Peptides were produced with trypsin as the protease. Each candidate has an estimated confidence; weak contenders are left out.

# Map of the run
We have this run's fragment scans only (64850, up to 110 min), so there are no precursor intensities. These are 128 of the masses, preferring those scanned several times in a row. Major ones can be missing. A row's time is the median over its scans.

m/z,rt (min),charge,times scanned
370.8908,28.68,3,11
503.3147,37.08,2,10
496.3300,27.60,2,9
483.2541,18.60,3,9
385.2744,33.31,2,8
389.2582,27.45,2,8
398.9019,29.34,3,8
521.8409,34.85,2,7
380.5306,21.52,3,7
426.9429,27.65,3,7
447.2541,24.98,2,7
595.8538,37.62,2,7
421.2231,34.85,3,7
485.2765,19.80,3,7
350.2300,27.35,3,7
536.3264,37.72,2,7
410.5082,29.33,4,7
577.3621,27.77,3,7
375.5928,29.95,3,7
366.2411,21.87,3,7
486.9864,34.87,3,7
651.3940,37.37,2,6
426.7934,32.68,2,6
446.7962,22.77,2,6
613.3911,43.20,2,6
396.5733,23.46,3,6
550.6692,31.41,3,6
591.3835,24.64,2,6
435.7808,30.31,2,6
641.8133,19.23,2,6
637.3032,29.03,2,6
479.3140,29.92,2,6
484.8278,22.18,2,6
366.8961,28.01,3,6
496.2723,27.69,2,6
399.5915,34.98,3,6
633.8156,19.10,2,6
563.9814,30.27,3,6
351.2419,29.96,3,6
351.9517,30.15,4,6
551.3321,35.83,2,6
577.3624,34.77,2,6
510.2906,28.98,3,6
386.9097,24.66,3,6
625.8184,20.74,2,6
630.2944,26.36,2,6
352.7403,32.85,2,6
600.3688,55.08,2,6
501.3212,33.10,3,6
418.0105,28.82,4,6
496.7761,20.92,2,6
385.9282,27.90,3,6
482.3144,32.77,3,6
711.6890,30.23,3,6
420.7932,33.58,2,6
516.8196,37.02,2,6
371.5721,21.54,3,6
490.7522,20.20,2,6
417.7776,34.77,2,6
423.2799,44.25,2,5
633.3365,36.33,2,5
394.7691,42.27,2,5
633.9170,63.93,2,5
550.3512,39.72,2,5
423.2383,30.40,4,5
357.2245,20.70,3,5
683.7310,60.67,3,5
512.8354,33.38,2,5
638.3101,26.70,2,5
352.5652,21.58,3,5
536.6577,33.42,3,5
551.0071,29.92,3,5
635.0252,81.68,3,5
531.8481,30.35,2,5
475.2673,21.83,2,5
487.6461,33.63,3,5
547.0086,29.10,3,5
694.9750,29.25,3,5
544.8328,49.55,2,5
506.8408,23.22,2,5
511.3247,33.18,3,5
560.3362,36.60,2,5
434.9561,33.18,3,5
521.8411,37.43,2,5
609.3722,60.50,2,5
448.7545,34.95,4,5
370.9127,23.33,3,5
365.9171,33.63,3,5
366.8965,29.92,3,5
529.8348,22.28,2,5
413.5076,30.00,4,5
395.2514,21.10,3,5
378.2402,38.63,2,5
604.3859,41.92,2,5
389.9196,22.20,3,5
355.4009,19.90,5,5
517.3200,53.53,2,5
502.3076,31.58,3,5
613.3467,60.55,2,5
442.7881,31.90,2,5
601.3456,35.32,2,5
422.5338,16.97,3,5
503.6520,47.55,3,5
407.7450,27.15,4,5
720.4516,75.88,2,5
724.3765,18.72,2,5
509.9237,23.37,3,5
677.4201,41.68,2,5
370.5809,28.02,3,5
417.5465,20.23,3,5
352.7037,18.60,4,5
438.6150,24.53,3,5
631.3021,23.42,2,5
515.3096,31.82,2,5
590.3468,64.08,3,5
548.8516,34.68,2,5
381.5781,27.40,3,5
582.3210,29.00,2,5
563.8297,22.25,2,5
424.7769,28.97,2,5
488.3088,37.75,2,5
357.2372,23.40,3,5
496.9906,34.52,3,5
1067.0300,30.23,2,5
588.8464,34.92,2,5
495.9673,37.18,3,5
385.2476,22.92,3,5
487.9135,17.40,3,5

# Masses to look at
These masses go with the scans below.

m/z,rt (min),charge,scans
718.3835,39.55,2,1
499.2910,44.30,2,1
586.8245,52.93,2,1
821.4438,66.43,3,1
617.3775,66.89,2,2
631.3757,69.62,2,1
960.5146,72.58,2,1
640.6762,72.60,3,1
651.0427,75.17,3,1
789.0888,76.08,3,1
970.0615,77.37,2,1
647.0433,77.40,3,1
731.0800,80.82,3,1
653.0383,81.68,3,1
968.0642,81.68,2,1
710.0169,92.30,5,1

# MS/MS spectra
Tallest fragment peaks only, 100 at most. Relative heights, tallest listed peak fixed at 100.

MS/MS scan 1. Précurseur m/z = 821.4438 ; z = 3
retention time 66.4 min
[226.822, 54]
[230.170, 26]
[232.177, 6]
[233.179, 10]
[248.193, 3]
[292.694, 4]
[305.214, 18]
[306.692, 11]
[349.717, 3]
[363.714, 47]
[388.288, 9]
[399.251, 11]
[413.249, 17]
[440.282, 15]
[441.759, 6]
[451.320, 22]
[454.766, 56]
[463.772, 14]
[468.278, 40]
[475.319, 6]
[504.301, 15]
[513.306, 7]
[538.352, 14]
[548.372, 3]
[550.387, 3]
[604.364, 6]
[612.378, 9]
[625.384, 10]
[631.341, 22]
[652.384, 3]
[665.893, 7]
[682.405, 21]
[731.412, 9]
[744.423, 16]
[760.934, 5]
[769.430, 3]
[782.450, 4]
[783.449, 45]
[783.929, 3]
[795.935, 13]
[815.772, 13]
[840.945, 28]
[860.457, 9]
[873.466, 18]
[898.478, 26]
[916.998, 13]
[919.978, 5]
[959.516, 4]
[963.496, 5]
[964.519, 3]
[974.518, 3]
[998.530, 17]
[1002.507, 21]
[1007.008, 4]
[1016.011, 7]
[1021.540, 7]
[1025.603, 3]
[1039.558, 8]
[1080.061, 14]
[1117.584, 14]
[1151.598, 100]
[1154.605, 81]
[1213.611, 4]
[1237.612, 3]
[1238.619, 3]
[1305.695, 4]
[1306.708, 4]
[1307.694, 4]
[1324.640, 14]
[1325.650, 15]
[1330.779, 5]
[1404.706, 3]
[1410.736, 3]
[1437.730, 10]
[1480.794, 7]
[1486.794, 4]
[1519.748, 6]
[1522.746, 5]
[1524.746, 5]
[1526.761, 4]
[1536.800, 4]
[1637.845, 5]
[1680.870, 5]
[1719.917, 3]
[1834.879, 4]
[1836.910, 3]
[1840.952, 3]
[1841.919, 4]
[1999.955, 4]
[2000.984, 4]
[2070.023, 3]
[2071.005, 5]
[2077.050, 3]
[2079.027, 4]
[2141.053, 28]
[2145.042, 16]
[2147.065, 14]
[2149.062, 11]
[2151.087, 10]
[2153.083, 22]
Leading candidate: [+304.2071]-LGHNVTVISESGINTYAQVR
How sure: 90%
Explained peaks: 305.214: intact tag | 306.692: b3²⁺ | 363.714: b4²⁺ | 413.249: b5²⁺ | 454.766: b6-H2O²⁺ | 463.772: b6²⁺ | 475.319: b2 | 504.301: b7-H2O²⁺ | 513.306: b7²⁺ | 604.364: b9-H2O²⁺ | 612.378: b3 | 815.772: prec-NH3³⁺ | 964.519: y8 | 1021.540: y9 | 1025.603: b7 | 1237.612: y11 | 1238.619: y11 13C | 1324.640: y12 | 1325.650: y12 13C | 1437.730: y13 | 1480.794: b12-H2O | 1536.800: y14 | 1637.845: y15

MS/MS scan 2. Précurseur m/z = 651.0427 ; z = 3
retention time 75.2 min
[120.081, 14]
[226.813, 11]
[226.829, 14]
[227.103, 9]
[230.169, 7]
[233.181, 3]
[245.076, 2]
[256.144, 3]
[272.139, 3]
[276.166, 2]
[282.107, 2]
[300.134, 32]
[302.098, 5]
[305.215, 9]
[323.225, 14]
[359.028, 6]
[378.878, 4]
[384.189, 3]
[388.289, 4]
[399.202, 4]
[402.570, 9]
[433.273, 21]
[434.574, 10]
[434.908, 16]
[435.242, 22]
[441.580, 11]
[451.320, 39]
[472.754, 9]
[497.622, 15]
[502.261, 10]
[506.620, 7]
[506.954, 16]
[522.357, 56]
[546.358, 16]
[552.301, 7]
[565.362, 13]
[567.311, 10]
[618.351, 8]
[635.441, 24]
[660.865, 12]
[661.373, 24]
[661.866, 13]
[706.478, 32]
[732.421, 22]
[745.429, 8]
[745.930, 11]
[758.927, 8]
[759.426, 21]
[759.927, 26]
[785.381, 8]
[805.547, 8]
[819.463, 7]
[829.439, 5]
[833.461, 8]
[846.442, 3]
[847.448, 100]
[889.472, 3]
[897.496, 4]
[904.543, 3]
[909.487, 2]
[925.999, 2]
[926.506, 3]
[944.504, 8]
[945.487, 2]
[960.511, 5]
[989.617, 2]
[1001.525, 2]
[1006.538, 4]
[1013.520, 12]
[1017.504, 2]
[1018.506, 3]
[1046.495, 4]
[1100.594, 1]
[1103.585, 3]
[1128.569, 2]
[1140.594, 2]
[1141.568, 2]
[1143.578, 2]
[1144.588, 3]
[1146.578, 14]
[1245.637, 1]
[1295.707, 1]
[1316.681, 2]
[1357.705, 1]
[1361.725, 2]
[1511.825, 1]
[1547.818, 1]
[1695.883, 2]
Leading candidate: [+304.2071]-QLGEDPW[+15.9949]VAIAK[+304.2071]
How sure: 75%
Explained peaks: 245.076: int ED | 272.139: int PW[+15.9949]-CO | 300.134: int PW[+15.9949] | 302.098: int GED | 305.215: intact tag | 399.202: int PW[+15.9949]V | 433.273: b1 | 451.320: y1 | 506.954: y11³⁺ | 522.357: y2 | 546.358: b2 | 635.441: y3 | 706.478: y4 | 732.421: b4 | 759.927: y11²⁺ | 805.547: y5 | 829.439: b5-H2O | 847.448: b5 | 944.504: b6 | 1128.569: b7-H2O | 1146.578: b7 | 1245.637: b8 | 1316.681: b9

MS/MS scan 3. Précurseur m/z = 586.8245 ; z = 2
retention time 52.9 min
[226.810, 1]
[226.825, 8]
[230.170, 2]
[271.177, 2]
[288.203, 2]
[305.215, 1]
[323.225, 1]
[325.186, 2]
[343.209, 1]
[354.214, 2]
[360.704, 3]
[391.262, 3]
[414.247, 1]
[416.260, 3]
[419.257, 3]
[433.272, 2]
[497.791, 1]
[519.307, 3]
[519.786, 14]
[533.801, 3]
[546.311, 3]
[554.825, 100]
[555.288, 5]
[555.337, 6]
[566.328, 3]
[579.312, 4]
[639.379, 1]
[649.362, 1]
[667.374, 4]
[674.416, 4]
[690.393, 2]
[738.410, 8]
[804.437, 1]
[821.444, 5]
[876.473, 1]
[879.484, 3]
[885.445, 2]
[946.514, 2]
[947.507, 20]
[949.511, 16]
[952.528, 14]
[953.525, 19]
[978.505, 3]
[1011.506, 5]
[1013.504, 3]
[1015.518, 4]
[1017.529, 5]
Leading candidate: [+304.2071]-NFTAM[+15.9949]LR
How sure: 90%
Explained peaks: 271.177: y2-NH3 | 288.203: y2 | 305.215: intact tag | 391.262: a1 | 419.257: b1 | 554.825: prec-CH4SO²⁺ | 566.328: b2 | 639.379: a3 | 649.362: b3-H2O | 667.374: b3 | 690.393: y6-CH4SO | 738.410: b4 | 821.444: b5-CH4SO | 885.445: b5

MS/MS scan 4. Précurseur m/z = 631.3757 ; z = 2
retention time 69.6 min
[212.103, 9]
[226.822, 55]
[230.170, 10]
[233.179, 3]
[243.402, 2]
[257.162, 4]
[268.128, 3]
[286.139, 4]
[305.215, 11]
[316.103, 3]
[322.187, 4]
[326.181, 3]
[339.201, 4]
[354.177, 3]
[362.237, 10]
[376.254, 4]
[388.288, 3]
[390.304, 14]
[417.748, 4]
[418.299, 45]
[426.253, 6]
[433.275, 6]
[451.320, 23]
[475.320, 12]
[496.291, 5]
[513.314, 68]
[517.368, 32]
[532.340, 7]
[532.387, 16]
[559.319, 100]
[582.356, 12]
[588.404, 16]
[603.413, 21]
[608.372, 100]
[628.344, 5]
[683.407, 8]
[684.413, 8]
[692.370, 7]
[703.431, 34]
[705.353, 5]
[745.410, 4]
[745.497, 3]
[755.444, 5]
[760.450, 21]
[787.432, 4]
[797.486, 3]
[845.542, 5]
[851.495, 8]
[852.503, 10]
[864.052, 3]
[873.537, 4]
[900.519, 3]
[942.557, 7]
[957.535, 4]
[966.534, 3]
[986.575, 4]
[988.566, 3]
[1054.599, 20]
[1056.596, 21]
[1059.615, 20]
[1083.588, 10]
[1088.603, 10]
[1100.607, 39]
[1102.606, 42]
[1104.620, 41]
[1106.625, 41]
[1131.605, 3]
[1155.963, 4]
Leading candidate: [+304.2071]-GLIDGIS[+27.9949]VR
How sure: 90%
Explained peaks: 257.162: y2-NH3 | 286.139: int IDG | 305.215: intact tag | 362.237: b1 | 475.320: b2 | 559.319: y5 | 588.404: b3 | 703.431: b4 | 760.450: b5 | 787.432: y7 | 845.542: a6 | 873.537: b6 | 900.519: y8 | 988.566: b7

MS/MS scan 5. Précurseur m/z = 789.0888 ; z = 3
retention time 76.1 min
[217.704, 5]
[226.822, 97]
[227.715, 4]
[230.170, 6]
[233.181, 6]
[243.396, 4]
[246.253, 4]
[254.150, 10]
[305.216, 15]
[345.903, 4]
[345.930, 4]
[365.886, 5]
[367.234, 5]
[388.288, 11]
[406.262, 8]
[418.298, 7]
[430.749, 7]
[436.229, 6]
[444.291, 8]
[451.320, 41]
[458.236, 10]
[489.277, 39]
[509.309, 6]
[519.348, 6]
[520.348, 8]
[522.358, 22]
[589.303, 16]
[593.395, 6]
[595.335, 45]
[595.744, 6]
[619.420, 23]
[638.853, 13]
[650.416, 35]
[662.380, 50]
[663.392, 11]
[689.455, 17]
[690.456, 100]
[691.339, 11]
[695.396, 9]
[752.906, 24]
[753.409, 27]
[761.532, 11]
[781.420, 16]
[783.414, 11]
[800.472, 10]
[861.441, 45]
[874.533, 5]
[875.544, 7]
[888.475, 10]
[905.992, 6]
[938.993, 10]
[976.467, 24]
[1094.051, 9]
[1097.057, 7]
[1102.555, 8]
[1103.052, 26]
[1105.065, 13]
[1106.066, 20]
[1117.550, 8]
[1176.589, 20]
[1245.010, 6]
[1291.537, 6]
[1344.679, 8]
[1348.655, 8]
Leading candidate: [+304.2071]-RIWGVTGDSLN[+0.9840]GLSDSLNR
How sure: 80%
Explained peaks: 305.216: intact tag | 489.277: y4 | 509.309: b6²⁺ | 595.335: b8²⁺ | 638.853: b9²⁺ | 691.339: y6 | 695.396: b10²⁺ | 752.906: b11²⁺ | 753.409: b11²⁺ 13C | 781.420: b12²⁺ | 783.414: prec-NH3³⁺ | 800.472: b4-NH3 | 861.441: y8 | 938.993: b15²⁺ | 976.467: y9 | 1176.589: y11 | 1348.655: y13

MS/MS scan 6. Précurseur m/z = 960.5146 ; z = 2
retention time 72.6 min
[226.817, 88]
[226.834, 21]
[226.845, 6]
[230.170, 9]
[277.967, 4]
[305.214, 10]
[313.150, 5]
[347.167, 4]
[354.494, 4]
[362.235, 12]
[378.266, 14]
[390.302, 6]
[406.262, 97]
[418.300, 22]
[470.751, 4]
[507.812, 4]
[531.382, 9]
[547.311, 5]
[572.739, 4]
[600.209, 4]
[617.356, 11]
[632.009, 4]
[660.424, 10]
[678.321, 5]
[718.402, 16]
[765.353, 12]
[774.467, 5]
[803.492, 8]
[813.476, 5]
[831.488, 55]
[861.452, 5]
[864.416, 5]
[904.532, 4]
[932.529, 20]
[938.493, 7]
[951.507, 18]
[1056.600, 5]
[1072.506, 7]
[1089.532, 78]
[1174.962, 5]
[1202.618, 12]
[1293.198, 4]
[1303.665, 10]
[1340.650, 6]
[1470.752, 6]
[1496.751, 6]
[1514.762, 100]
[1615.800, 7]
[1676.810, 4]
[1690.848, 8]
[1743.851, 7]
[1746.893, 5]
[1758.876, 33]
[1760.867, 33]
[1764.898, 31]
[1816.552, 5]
Leading candidate: [+304.2071]-TPNTLPQVSSLMGDR
How sure: 99%
Explained peaks: 305.214: intact tag | 313.150: int PNT | 347.167: y3 | 378.266: a1 | 406.262: b1 | 617.356: b3 | 678.321: y6 | 718.402: b4 | 765.353: y7 | 803.492: a5 | 813.476: b5-H2O | 831.488: b5 | 864.416: y8 | 951.507: prec-H2O²⁺ | 1056.600: b7 | 1072.506: y10-NH3 | 1089.532: y10 | 1202.618: y11 | 1303.665: y12 | 1496.751: y14-H2O | 1514.762: y14

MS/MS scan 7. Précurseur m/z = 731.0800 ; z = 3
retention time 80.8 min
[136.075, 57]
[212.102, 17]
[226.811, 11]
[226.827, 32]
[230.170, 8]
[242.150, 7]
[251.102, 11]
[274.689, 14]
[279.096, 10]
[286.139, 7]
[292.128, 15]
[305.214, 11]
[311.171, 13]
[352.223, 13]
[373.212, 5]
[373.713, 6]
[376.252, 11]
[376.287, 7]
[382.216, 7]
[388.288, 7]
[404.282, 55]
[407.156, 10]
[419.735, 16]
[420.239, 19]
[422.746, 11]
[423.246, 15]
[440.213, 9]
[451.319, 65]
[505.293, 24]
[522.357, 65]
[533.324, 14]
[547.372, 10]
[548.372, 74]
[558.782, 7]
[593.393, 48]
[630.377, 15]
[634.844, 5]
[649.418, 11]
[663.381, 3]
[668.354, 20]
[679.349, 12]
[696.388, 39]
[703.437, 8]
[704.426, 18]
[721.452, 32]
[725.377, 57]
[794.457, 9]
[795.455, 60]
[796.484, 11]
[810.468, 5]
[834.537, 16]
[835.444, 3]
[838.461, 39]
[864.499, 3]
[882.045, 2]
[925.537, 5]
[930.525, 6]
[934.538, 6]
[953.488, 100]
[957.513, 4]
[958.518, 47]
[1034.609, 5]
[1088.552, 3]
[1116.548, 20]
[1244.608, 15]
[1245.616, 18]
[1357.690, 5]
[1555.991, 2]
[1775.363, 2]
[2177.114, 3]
Leading candidate: [+304.2071]-AEYGIDYQLLQAAK[+304.2071]
How sure: 99%
Explained peaks: 136.075: immonium Y | 242.150: int QL | 251.102: int DY-CO | 279.096: int DY | 286.139: int GID | 292.128: int YQ | 305.214: intact tag | 376.252: b1 | 407.156: int DYQ | 451.319: y1 | 505.293: b2 | 522.357: y2 | 593.393: y3 | 668.354: b3 | 703.437: y4-H2O | 704.426: y4-NH3 | 721.452: y4 | 725.377: b4 | 810.468: a5 | 834.537: y5 | 838.461: b5 | 953.488: b6 | 1088.552: a7 | 1116.548: b7 | 1244.608: b8 | 1245.616: b8 13C | 1357.690: b9

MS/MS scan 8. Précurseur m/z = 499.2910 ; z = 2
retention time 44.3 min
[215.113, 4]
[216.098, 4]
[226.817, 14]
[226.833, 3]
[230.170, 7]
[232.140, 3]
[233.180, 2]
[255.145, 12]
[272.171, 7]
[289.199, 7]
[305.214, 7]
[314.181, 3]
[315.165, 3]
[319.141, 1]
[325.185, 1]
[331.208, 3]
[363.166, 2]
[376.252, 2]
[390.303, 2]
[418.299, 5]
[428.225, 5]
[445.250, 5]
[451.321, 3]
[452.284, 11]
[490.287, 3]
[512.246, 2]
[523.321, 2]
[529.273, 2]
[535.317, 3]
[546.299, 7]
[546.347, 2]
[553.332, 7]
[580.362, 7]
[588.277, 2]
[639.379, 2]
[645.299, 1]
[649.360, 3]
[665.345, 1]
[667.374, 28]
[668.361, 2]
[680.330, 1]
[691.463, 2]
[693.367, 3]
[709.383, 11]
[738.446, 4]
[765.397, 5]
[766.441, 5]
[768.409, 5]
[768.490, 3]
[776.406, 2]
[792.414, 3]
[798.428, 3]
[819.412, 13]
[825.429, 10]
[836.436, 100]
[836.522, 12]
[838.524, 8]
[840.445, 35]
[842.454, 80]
Leading candidate: [+304.2071]-ASGFVGR
How sure: 70%
Explained peaks: 215.113: y2-NH3 | 232.140: y2 | 305.214: intact tag | 314.181: y3-NH3 | 331.208: y3 | 376.252: b1 | 490.287: prec-H2O²⁺ | 639.379: a4 | 649.360: b4-H2O | 667.374: b4 | 738.446: a5 | 766.441: b5

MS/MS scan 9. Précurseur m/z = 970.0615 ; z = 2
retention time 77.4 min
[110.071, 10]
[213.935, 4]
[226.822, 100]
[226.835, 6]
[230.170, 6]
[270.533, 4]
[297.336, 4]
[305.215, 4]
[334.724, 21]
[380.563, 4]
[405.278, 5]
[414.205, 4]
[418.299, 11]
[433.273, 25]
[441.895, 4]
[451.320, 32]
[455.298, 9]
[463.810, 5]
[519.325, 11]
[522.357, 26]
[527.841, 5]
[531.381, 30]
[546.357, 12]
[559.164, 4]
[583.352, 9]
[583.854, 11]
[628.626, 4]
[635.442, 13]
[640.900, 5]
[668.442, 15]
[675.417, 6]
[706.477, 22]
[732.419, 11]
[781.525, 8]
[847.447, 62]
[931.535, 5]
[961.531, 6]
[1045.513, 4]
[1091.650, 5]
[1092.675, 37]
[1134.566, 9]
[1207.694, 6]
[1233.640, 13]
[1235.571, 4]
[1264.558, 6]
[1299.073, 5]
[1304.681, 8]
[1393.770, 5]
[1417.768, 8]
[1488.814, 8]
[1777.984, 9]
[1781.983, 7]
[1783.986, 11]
Leading candidate: [+304.2071]-QLGEDPW[+3.9949]VAIAK[+304.2071]
How sure: 90%
Explained peaks: 305.215: intact tag | 405.278: a1 | 433.273: b1 | 451.320: y1 | 522.357: y2 | 546.357: b2 | 635.442: y3 | 706.477: y4 | 732.419: b4 | 847.447: b5 | 1092.675: y7 | 1134.566: b7 | 1207.694: y8 | 1233.640: b8 | 1304.681: b9 | 1393.770: y10 | 1417.768: b10 | 1488.814: b11

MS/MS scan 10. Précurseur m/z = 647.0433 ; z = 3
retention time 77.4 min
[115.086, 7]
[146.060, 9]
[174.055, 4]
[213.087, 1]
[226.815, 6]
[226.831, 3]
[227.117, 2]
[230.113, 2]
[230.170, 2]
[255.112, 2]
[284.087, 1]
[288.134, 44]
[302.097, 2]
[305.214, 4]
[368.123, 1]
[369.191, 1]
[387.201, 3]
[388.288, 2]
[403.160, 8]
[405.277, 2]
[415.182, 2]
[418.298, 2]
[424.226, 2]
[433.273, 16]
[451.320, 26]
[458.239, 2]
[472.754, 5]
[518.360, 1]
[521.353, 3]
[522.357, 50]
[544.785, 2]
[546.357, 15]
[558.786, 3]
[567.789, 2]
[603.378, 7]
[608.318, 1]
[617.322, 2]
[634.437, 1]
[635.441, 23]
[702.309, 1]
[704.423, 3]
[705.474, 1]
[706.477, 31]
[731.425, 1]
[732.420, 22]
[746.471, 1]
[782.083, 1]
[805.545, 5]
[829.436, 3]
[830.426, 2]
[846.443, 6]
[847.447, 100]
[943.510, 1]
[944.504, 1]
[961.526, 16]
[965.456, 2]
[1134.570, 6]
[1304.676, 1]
The same neutral mass as scan 9, at another charge and at about the same time. Recurring here: scan 9's b4, b5, b7, b9, y1, y2, y3 and y4.
Leading candidate: [+304.2071]-QLGEDPW[+3.9949]VAIAK[+304.2071]
How sure: 90%
Explained peaks: 213.087: int DP | 284.087: int GED-H2O | 288.134: int PW[+3.9949] | 302.097: int GED | 305.214: intact tag | 387.201: int PW[+3.9949]V | 403.160: int DPW[+3.9949] | 405.277: a1 | 415.182: int LGED | 433.273: b1 | 451.320: y1 | 458.239: int PW[+3.9949]VA | 518.360: a2 | 522.357: y2 | 546.357: b2 | 603.378: b3 | 635.441: y3 | 704.423: a4 | 706.477: y4 | 732.420: b4 | 805.545: y5 | 829.436: b5-H2O | 830.426: b5-NH3 | 847.447: b5 | 944.504: b6 | 1134.570: b7 | 1304.676: b9

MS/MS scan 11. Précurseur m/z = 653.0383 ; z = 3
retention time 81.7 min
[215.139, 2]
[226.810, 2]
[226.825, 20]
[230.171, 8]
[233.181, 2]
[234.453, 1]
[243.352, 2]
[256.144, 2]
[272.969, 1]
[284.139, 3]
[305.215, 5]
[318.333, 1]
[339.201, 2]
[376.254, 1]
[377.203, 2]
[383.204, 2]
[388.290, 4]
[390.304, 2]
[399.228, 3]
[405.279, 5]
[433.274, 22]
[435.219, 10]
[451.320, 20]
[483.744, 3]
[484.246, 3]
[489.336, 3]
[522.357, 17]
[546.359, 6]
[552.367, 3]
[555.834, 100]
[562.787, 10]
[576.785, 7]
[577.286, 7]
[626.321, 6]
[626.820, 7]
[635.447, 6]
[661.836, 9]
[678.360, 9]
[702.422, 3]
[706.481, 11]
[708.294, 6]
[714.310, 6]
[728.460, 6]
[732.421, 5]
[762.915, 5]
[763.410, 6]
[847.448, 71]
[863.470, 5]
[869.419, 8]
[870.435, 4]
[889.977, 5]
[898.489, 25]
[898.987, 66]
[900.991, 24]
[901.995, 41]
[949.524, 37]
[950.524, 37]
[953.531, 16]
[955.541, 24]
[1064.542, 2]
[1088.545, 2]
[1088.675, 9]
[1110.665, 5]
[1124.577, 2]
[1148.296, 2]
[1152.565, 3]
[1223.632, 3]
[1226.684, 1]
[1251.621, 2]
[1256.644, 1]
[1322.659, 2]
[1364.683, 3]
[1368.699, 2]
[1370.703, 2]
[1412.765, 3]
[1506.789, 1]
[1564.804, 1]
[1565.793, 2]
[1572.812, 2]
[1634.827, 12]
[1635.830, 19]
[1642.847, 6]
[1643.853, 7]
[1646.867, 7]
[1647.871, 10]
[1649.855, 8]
Leading candidate: [+304.2071]-QLGEDPWVAIAK[+304.2071], carrying a sodium ion in place of a proton (+21.982 Da) at an undetermined site
How sure: 40%
Explained peaks: 305.215: intact tag | 405.279: a1 | 433.274: b1 | 451.320: y1 | 522.357: y2 | 546.359: b2 | 635.447: y3 | 706.481: y4 | 732.421: b4 | 762.915: y11²⁺ | 763.410: y11²⁺ 13C | 869.419: b5 | 1088.675: y7 | 1152.565: b7 | 1223.632: a8 | 1251.621: b8 | 1322.659: b9 | 1506.789: b11

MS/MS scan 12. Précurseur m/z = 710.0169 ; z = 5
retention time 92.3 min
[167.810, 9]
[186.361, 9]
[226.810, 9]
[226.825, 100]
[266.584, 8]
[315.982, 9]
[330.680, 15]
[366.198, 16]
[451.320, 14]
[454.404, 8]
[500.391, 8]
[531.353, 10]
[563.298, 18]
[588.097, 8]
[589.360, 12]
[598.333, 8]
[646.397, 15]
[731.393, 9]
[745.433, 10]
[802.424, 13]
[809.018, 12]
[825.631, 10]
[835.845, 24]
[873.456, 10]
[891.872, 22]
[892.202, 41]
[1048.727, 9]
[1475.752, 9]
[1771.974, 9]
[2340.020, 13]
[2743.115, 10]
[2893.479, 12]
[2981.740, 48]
Leading candidate: [+304.2071]-EEPAAAPAPTK[+304.2071]EEVLLTEIRDLLK[+304.2071]
How sure: 90%
Explained peaks: 451.320: y1 | 531.353: y6²⁺ | 563.298: b2 | 646.397: y8²⁺ | 731.393: b4 | 802.424: b5 | 809.018: y11²⁺ | 835.845: y16³⁺ | 873.456: b6 | 891.872: y18³⁺ | 892.202: y18³⁺ 13C

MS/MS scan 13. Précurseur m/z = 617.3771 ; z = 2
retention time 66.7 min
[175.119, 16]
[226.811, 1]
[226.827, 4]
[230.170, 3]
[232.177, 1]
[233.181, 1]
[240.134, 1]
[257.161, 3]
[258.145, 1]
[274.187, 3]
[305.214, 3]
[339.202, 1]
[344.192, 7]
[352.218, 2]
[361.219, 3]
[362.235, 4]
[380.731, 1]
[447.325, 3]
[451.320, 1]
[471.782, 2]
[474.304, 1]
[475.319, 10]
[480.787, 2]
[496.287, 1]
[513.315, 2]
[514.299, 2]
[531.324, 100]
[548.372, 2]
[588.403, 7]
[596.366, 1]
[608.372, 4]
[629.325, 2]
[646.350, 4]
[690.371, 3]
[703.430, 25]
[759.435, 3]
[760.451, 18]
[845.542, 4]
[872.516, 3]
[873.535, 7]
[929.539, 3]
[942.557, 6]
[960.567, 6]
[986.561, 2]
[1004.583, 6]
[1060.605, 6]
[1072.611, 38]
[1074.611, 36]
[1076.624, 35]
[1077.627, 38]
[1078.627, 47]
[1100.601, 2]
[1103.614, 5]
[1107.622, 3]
Compared with scan 4, the neutral mass is about 28.00 Da lighter. Recurring here: scan 4's b1, b2, b3, b4, b5 and b6. Shifted by that mass: scan 4's b7 to 960.567, y5 to 531.324, y7 to 759.435, y8 to 872.516.
Leading candidate: [+304.2071]-GLIDGISVR
How sure: 99%
Explained peaks: 175.119: y1 | 240.134: int GIS-H2O | 257.161: y2-NH3 | 258.145: int GIS | 274.187: y2 | 305.214: intact tag | 344.192: y3-NH3 | 361.219: y3 | 362.235: b1 | 447.325: a2 | 474.304: y4 | 475.319: b2 | 513.315: y5-H2O | 514.299: y5-NH3 | 531.324: y5 | 588.403: b3 | 608.372: prec-H2O²⁺ | 629.325: y6-NH3 | 646.350: y6 | 703.430: b4 | 759.435: y7 | 760.451: b5 | 845.542: a6 | 872.516: y8 | 873.535: b6 | 942.557: b7-H2O | 960.567: b7

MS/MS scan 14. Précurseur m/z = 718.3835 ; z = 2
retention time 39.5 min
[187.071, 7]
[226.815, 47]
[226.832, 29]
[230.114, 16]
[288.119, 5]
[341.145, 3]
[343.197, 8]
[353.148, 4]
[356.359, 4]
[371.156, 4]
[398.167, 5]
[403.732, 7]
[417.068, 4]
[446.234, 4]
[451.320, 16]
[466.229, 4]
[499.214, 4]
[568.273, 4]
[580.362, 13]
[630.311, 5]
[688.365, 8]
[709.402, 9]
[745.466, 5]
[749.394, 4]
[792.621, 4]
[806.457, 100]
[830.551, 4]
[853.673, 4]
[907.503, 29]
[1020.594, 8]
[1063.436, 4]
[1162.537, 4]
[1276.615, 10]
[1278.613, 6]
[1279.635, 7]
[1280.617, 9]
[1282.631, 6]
Leading candidate: GETQLTPEEK[+304.2071]
How sure: 99%
Explained peaks: 187.071: b2 | 230.114: int TQ | 288.119: b3 | 343.197: int TQL | 398.167: b4-H2O | 451.320: y1 | 580.362: y2 | 630.311: b6 | 709.402: y3 | 806.457: y4 | 907.503: y5 | 1020.594: y6

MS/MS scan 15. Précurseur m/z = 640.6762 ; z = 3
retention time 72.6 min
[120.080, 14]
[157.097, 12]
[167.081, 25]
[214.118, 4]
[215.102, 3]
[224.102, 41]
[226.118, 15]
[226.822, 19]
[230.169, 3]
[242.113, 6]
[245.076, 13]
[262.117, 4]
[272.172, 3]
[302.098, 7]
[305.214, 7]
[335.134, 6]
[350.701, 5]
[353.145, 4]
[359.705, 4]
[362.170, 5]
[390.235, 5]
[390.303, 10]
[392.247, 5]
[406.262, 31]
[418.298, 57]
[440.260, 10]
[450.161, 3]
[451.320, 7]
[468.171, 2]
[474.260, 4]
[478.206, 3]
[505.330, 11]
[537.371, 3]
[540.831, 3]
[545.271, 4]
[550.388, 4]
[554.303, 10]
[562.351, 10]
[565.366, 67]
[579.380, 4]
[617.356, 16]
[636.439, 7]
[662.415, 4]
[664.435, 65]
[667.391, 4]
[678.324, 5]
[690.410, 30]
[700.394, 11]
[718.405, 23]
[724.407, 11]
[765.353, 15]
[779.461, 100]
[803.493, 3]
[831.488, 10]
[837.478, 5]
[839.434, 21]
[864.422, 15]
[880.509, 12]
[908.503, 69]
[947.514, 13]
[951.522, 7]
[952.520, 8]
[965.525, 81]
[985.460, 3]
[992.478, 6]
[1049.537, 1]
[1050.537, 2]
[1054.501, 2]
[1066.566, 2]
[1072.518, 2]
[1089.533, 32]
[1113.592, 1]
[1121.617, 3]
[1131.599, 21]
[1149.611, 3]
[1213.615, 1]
The same neutral mass as scan 6, in a different charge state and at about the same time. The peaks in common include scan 6's b1, b3, b4, b5, y6, y7, y8 and y10.
Leading candidate: [+304.2071]-TPNTLPQVSSLMGDR
How sure: 99%
Explained peaks: 305.214: intact tag | 406.262: b1 | 478.206: y4 | 545.271: y10²⁺ | 617.356: b3 | 678.324: y6 | 690.410: a4 | 700.394: b4-H2O | 718.405: b4 | 765.353: y7 | 803.493: a5 | 831.488: b5 | 864.422: y8 | 992.478: y9 | 1089.533: y10

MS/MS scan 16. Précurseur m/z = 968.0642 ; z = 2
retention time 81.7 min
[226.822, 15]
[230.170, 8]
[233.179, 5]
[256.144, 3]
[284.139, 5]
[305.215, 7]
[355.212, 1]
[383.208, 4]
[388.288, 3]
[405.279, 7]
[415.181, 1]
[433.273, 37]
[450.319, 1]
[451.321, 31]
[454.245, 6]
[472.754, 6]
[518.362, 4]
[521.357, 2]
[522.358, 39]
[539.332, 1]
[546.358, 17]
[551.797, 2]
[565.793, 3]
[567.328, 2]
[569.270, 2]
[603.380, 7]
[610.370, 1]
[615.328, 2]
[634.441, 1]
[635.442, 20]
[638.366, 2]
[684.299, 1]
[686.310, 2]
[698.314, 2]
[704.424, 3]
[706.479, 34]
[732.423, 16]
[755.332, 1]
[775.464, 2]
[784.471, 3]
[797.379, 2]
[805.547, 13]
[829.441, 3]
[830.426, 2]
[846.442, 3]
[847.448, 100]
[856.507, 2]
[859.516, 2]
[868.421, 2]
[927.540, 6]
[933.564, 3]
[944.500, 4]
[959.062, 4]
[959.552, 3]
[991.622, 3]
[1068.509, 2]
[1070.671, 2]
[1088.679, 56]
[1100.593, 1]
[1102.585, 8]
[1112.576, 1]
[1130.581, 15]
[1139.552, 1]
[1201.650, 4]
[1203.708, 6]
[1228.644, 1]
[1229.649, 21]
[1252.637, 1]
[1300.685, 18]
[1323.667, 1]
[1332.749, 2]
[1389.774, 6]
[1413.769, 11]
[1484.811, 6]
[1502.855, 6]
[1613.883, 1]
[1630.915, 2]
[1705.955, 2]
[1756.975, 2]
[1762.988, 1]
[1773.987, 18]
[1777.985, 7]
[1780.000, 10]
Relative to scan 10, the neutral mass is about 3.99 Da lighter. Recurring here: scan 10's b4, b5, b6, y1, y2, y3, y4 and y5. Moved by the same mass: scan 10's b7 to 1130.581, b9 to 1300.685.
Leading candidate: [+304.2071]-QLGEDPWVAIAK[+304.2071]
How sure: 99%
Explained peaks: 256.144: int PW-CO | 284.139: int PW | 305.215: intact tag | 383.208: int PWV | 405.279: a1 | 415.181: int LGED | 433.273: b1 | 451.321: y1 | 454.245: int PWVA | 518.362: a2 | 522.358: y2 | 546.358: b2 | 567.328: int PWVAI | 603.380: b3 | 635.442: y3 | 638.366: int PWVAIA | 704.424: a4 | 706.479: y4 | 732.423: b4 | 805.547: y5 | 829.441: b5-H2O | 830.426: b5-NH3 | 847.448: b5 | 944.500: b6 | 959.062: prec-H2O²⁺ | 959.552: prec-NH3²⁺ | 991.622: y6 | 1088.679: y7 | 1102.585: a7 | 1112.576: b7-H2O | 1130.581: b7 | 1201.650: a8 | 1203.708: y8 | 1229.649: b8 | 1300.685: b9 | 1332.749: y9 | 1389.774: y10 | 1413.769: b10 | 1484.811: b11 | 1502.855: y11

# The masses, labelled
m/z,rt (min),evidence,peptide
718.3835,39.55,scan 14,GETQLTPEEK[+304.2071]
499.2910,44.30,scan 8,[+304.2071]-ASGFVGR (uncertain)
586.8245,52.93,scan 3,[+304.2071]-NFTAM[+15.9949]LR
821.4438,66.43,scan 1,[+304.2071]-LGHNVTVISESGINTYAQVR
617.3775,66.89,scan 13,[+304.2071]-GLIDGISVR
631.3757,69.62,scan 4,[+304.2071]-GLIDGIS[+27.9949]VR
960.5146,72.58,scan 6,[+304.2071]-TPNTLPQVSSLMGDR
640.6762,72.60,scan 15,[+304.2071]-TPNTLPQVSSLMGDR
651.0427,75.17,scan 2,[+304.2071]-QLGEDPW[+15.9949]VAIAK[+304.2071] (uncertain)
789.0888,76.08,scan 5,[+304.2071]-RIWGVTGDSLN[+0.9840]GLSDSLNR (uncertain)
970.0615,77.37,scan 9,[+304.2071]-QLGEDPW[+3.9949]VAIAK[+304.2071]
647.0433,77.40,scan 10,[+304.2071]-QLGEDPW[+3.9949]VAIAK[+304.2071]
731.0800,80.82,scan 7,[+304.2071]-AEYGIDYQLLQAAK[+304.2071]
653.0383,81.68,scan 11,"[+304.2071]-QLGEDPWVAIAK[+304.2071] plus a sodium ion in place of a proton (+21.982 Da), site not determined (only a guess)"
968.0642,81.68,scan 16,[+304.2071]-QLGEDPWVAIAK[+304.2071]
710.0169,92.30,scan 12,[+304.2071]-EEPAAAPAPTK[+304.2071]EEVLLTEIRDLLK[+304.2071]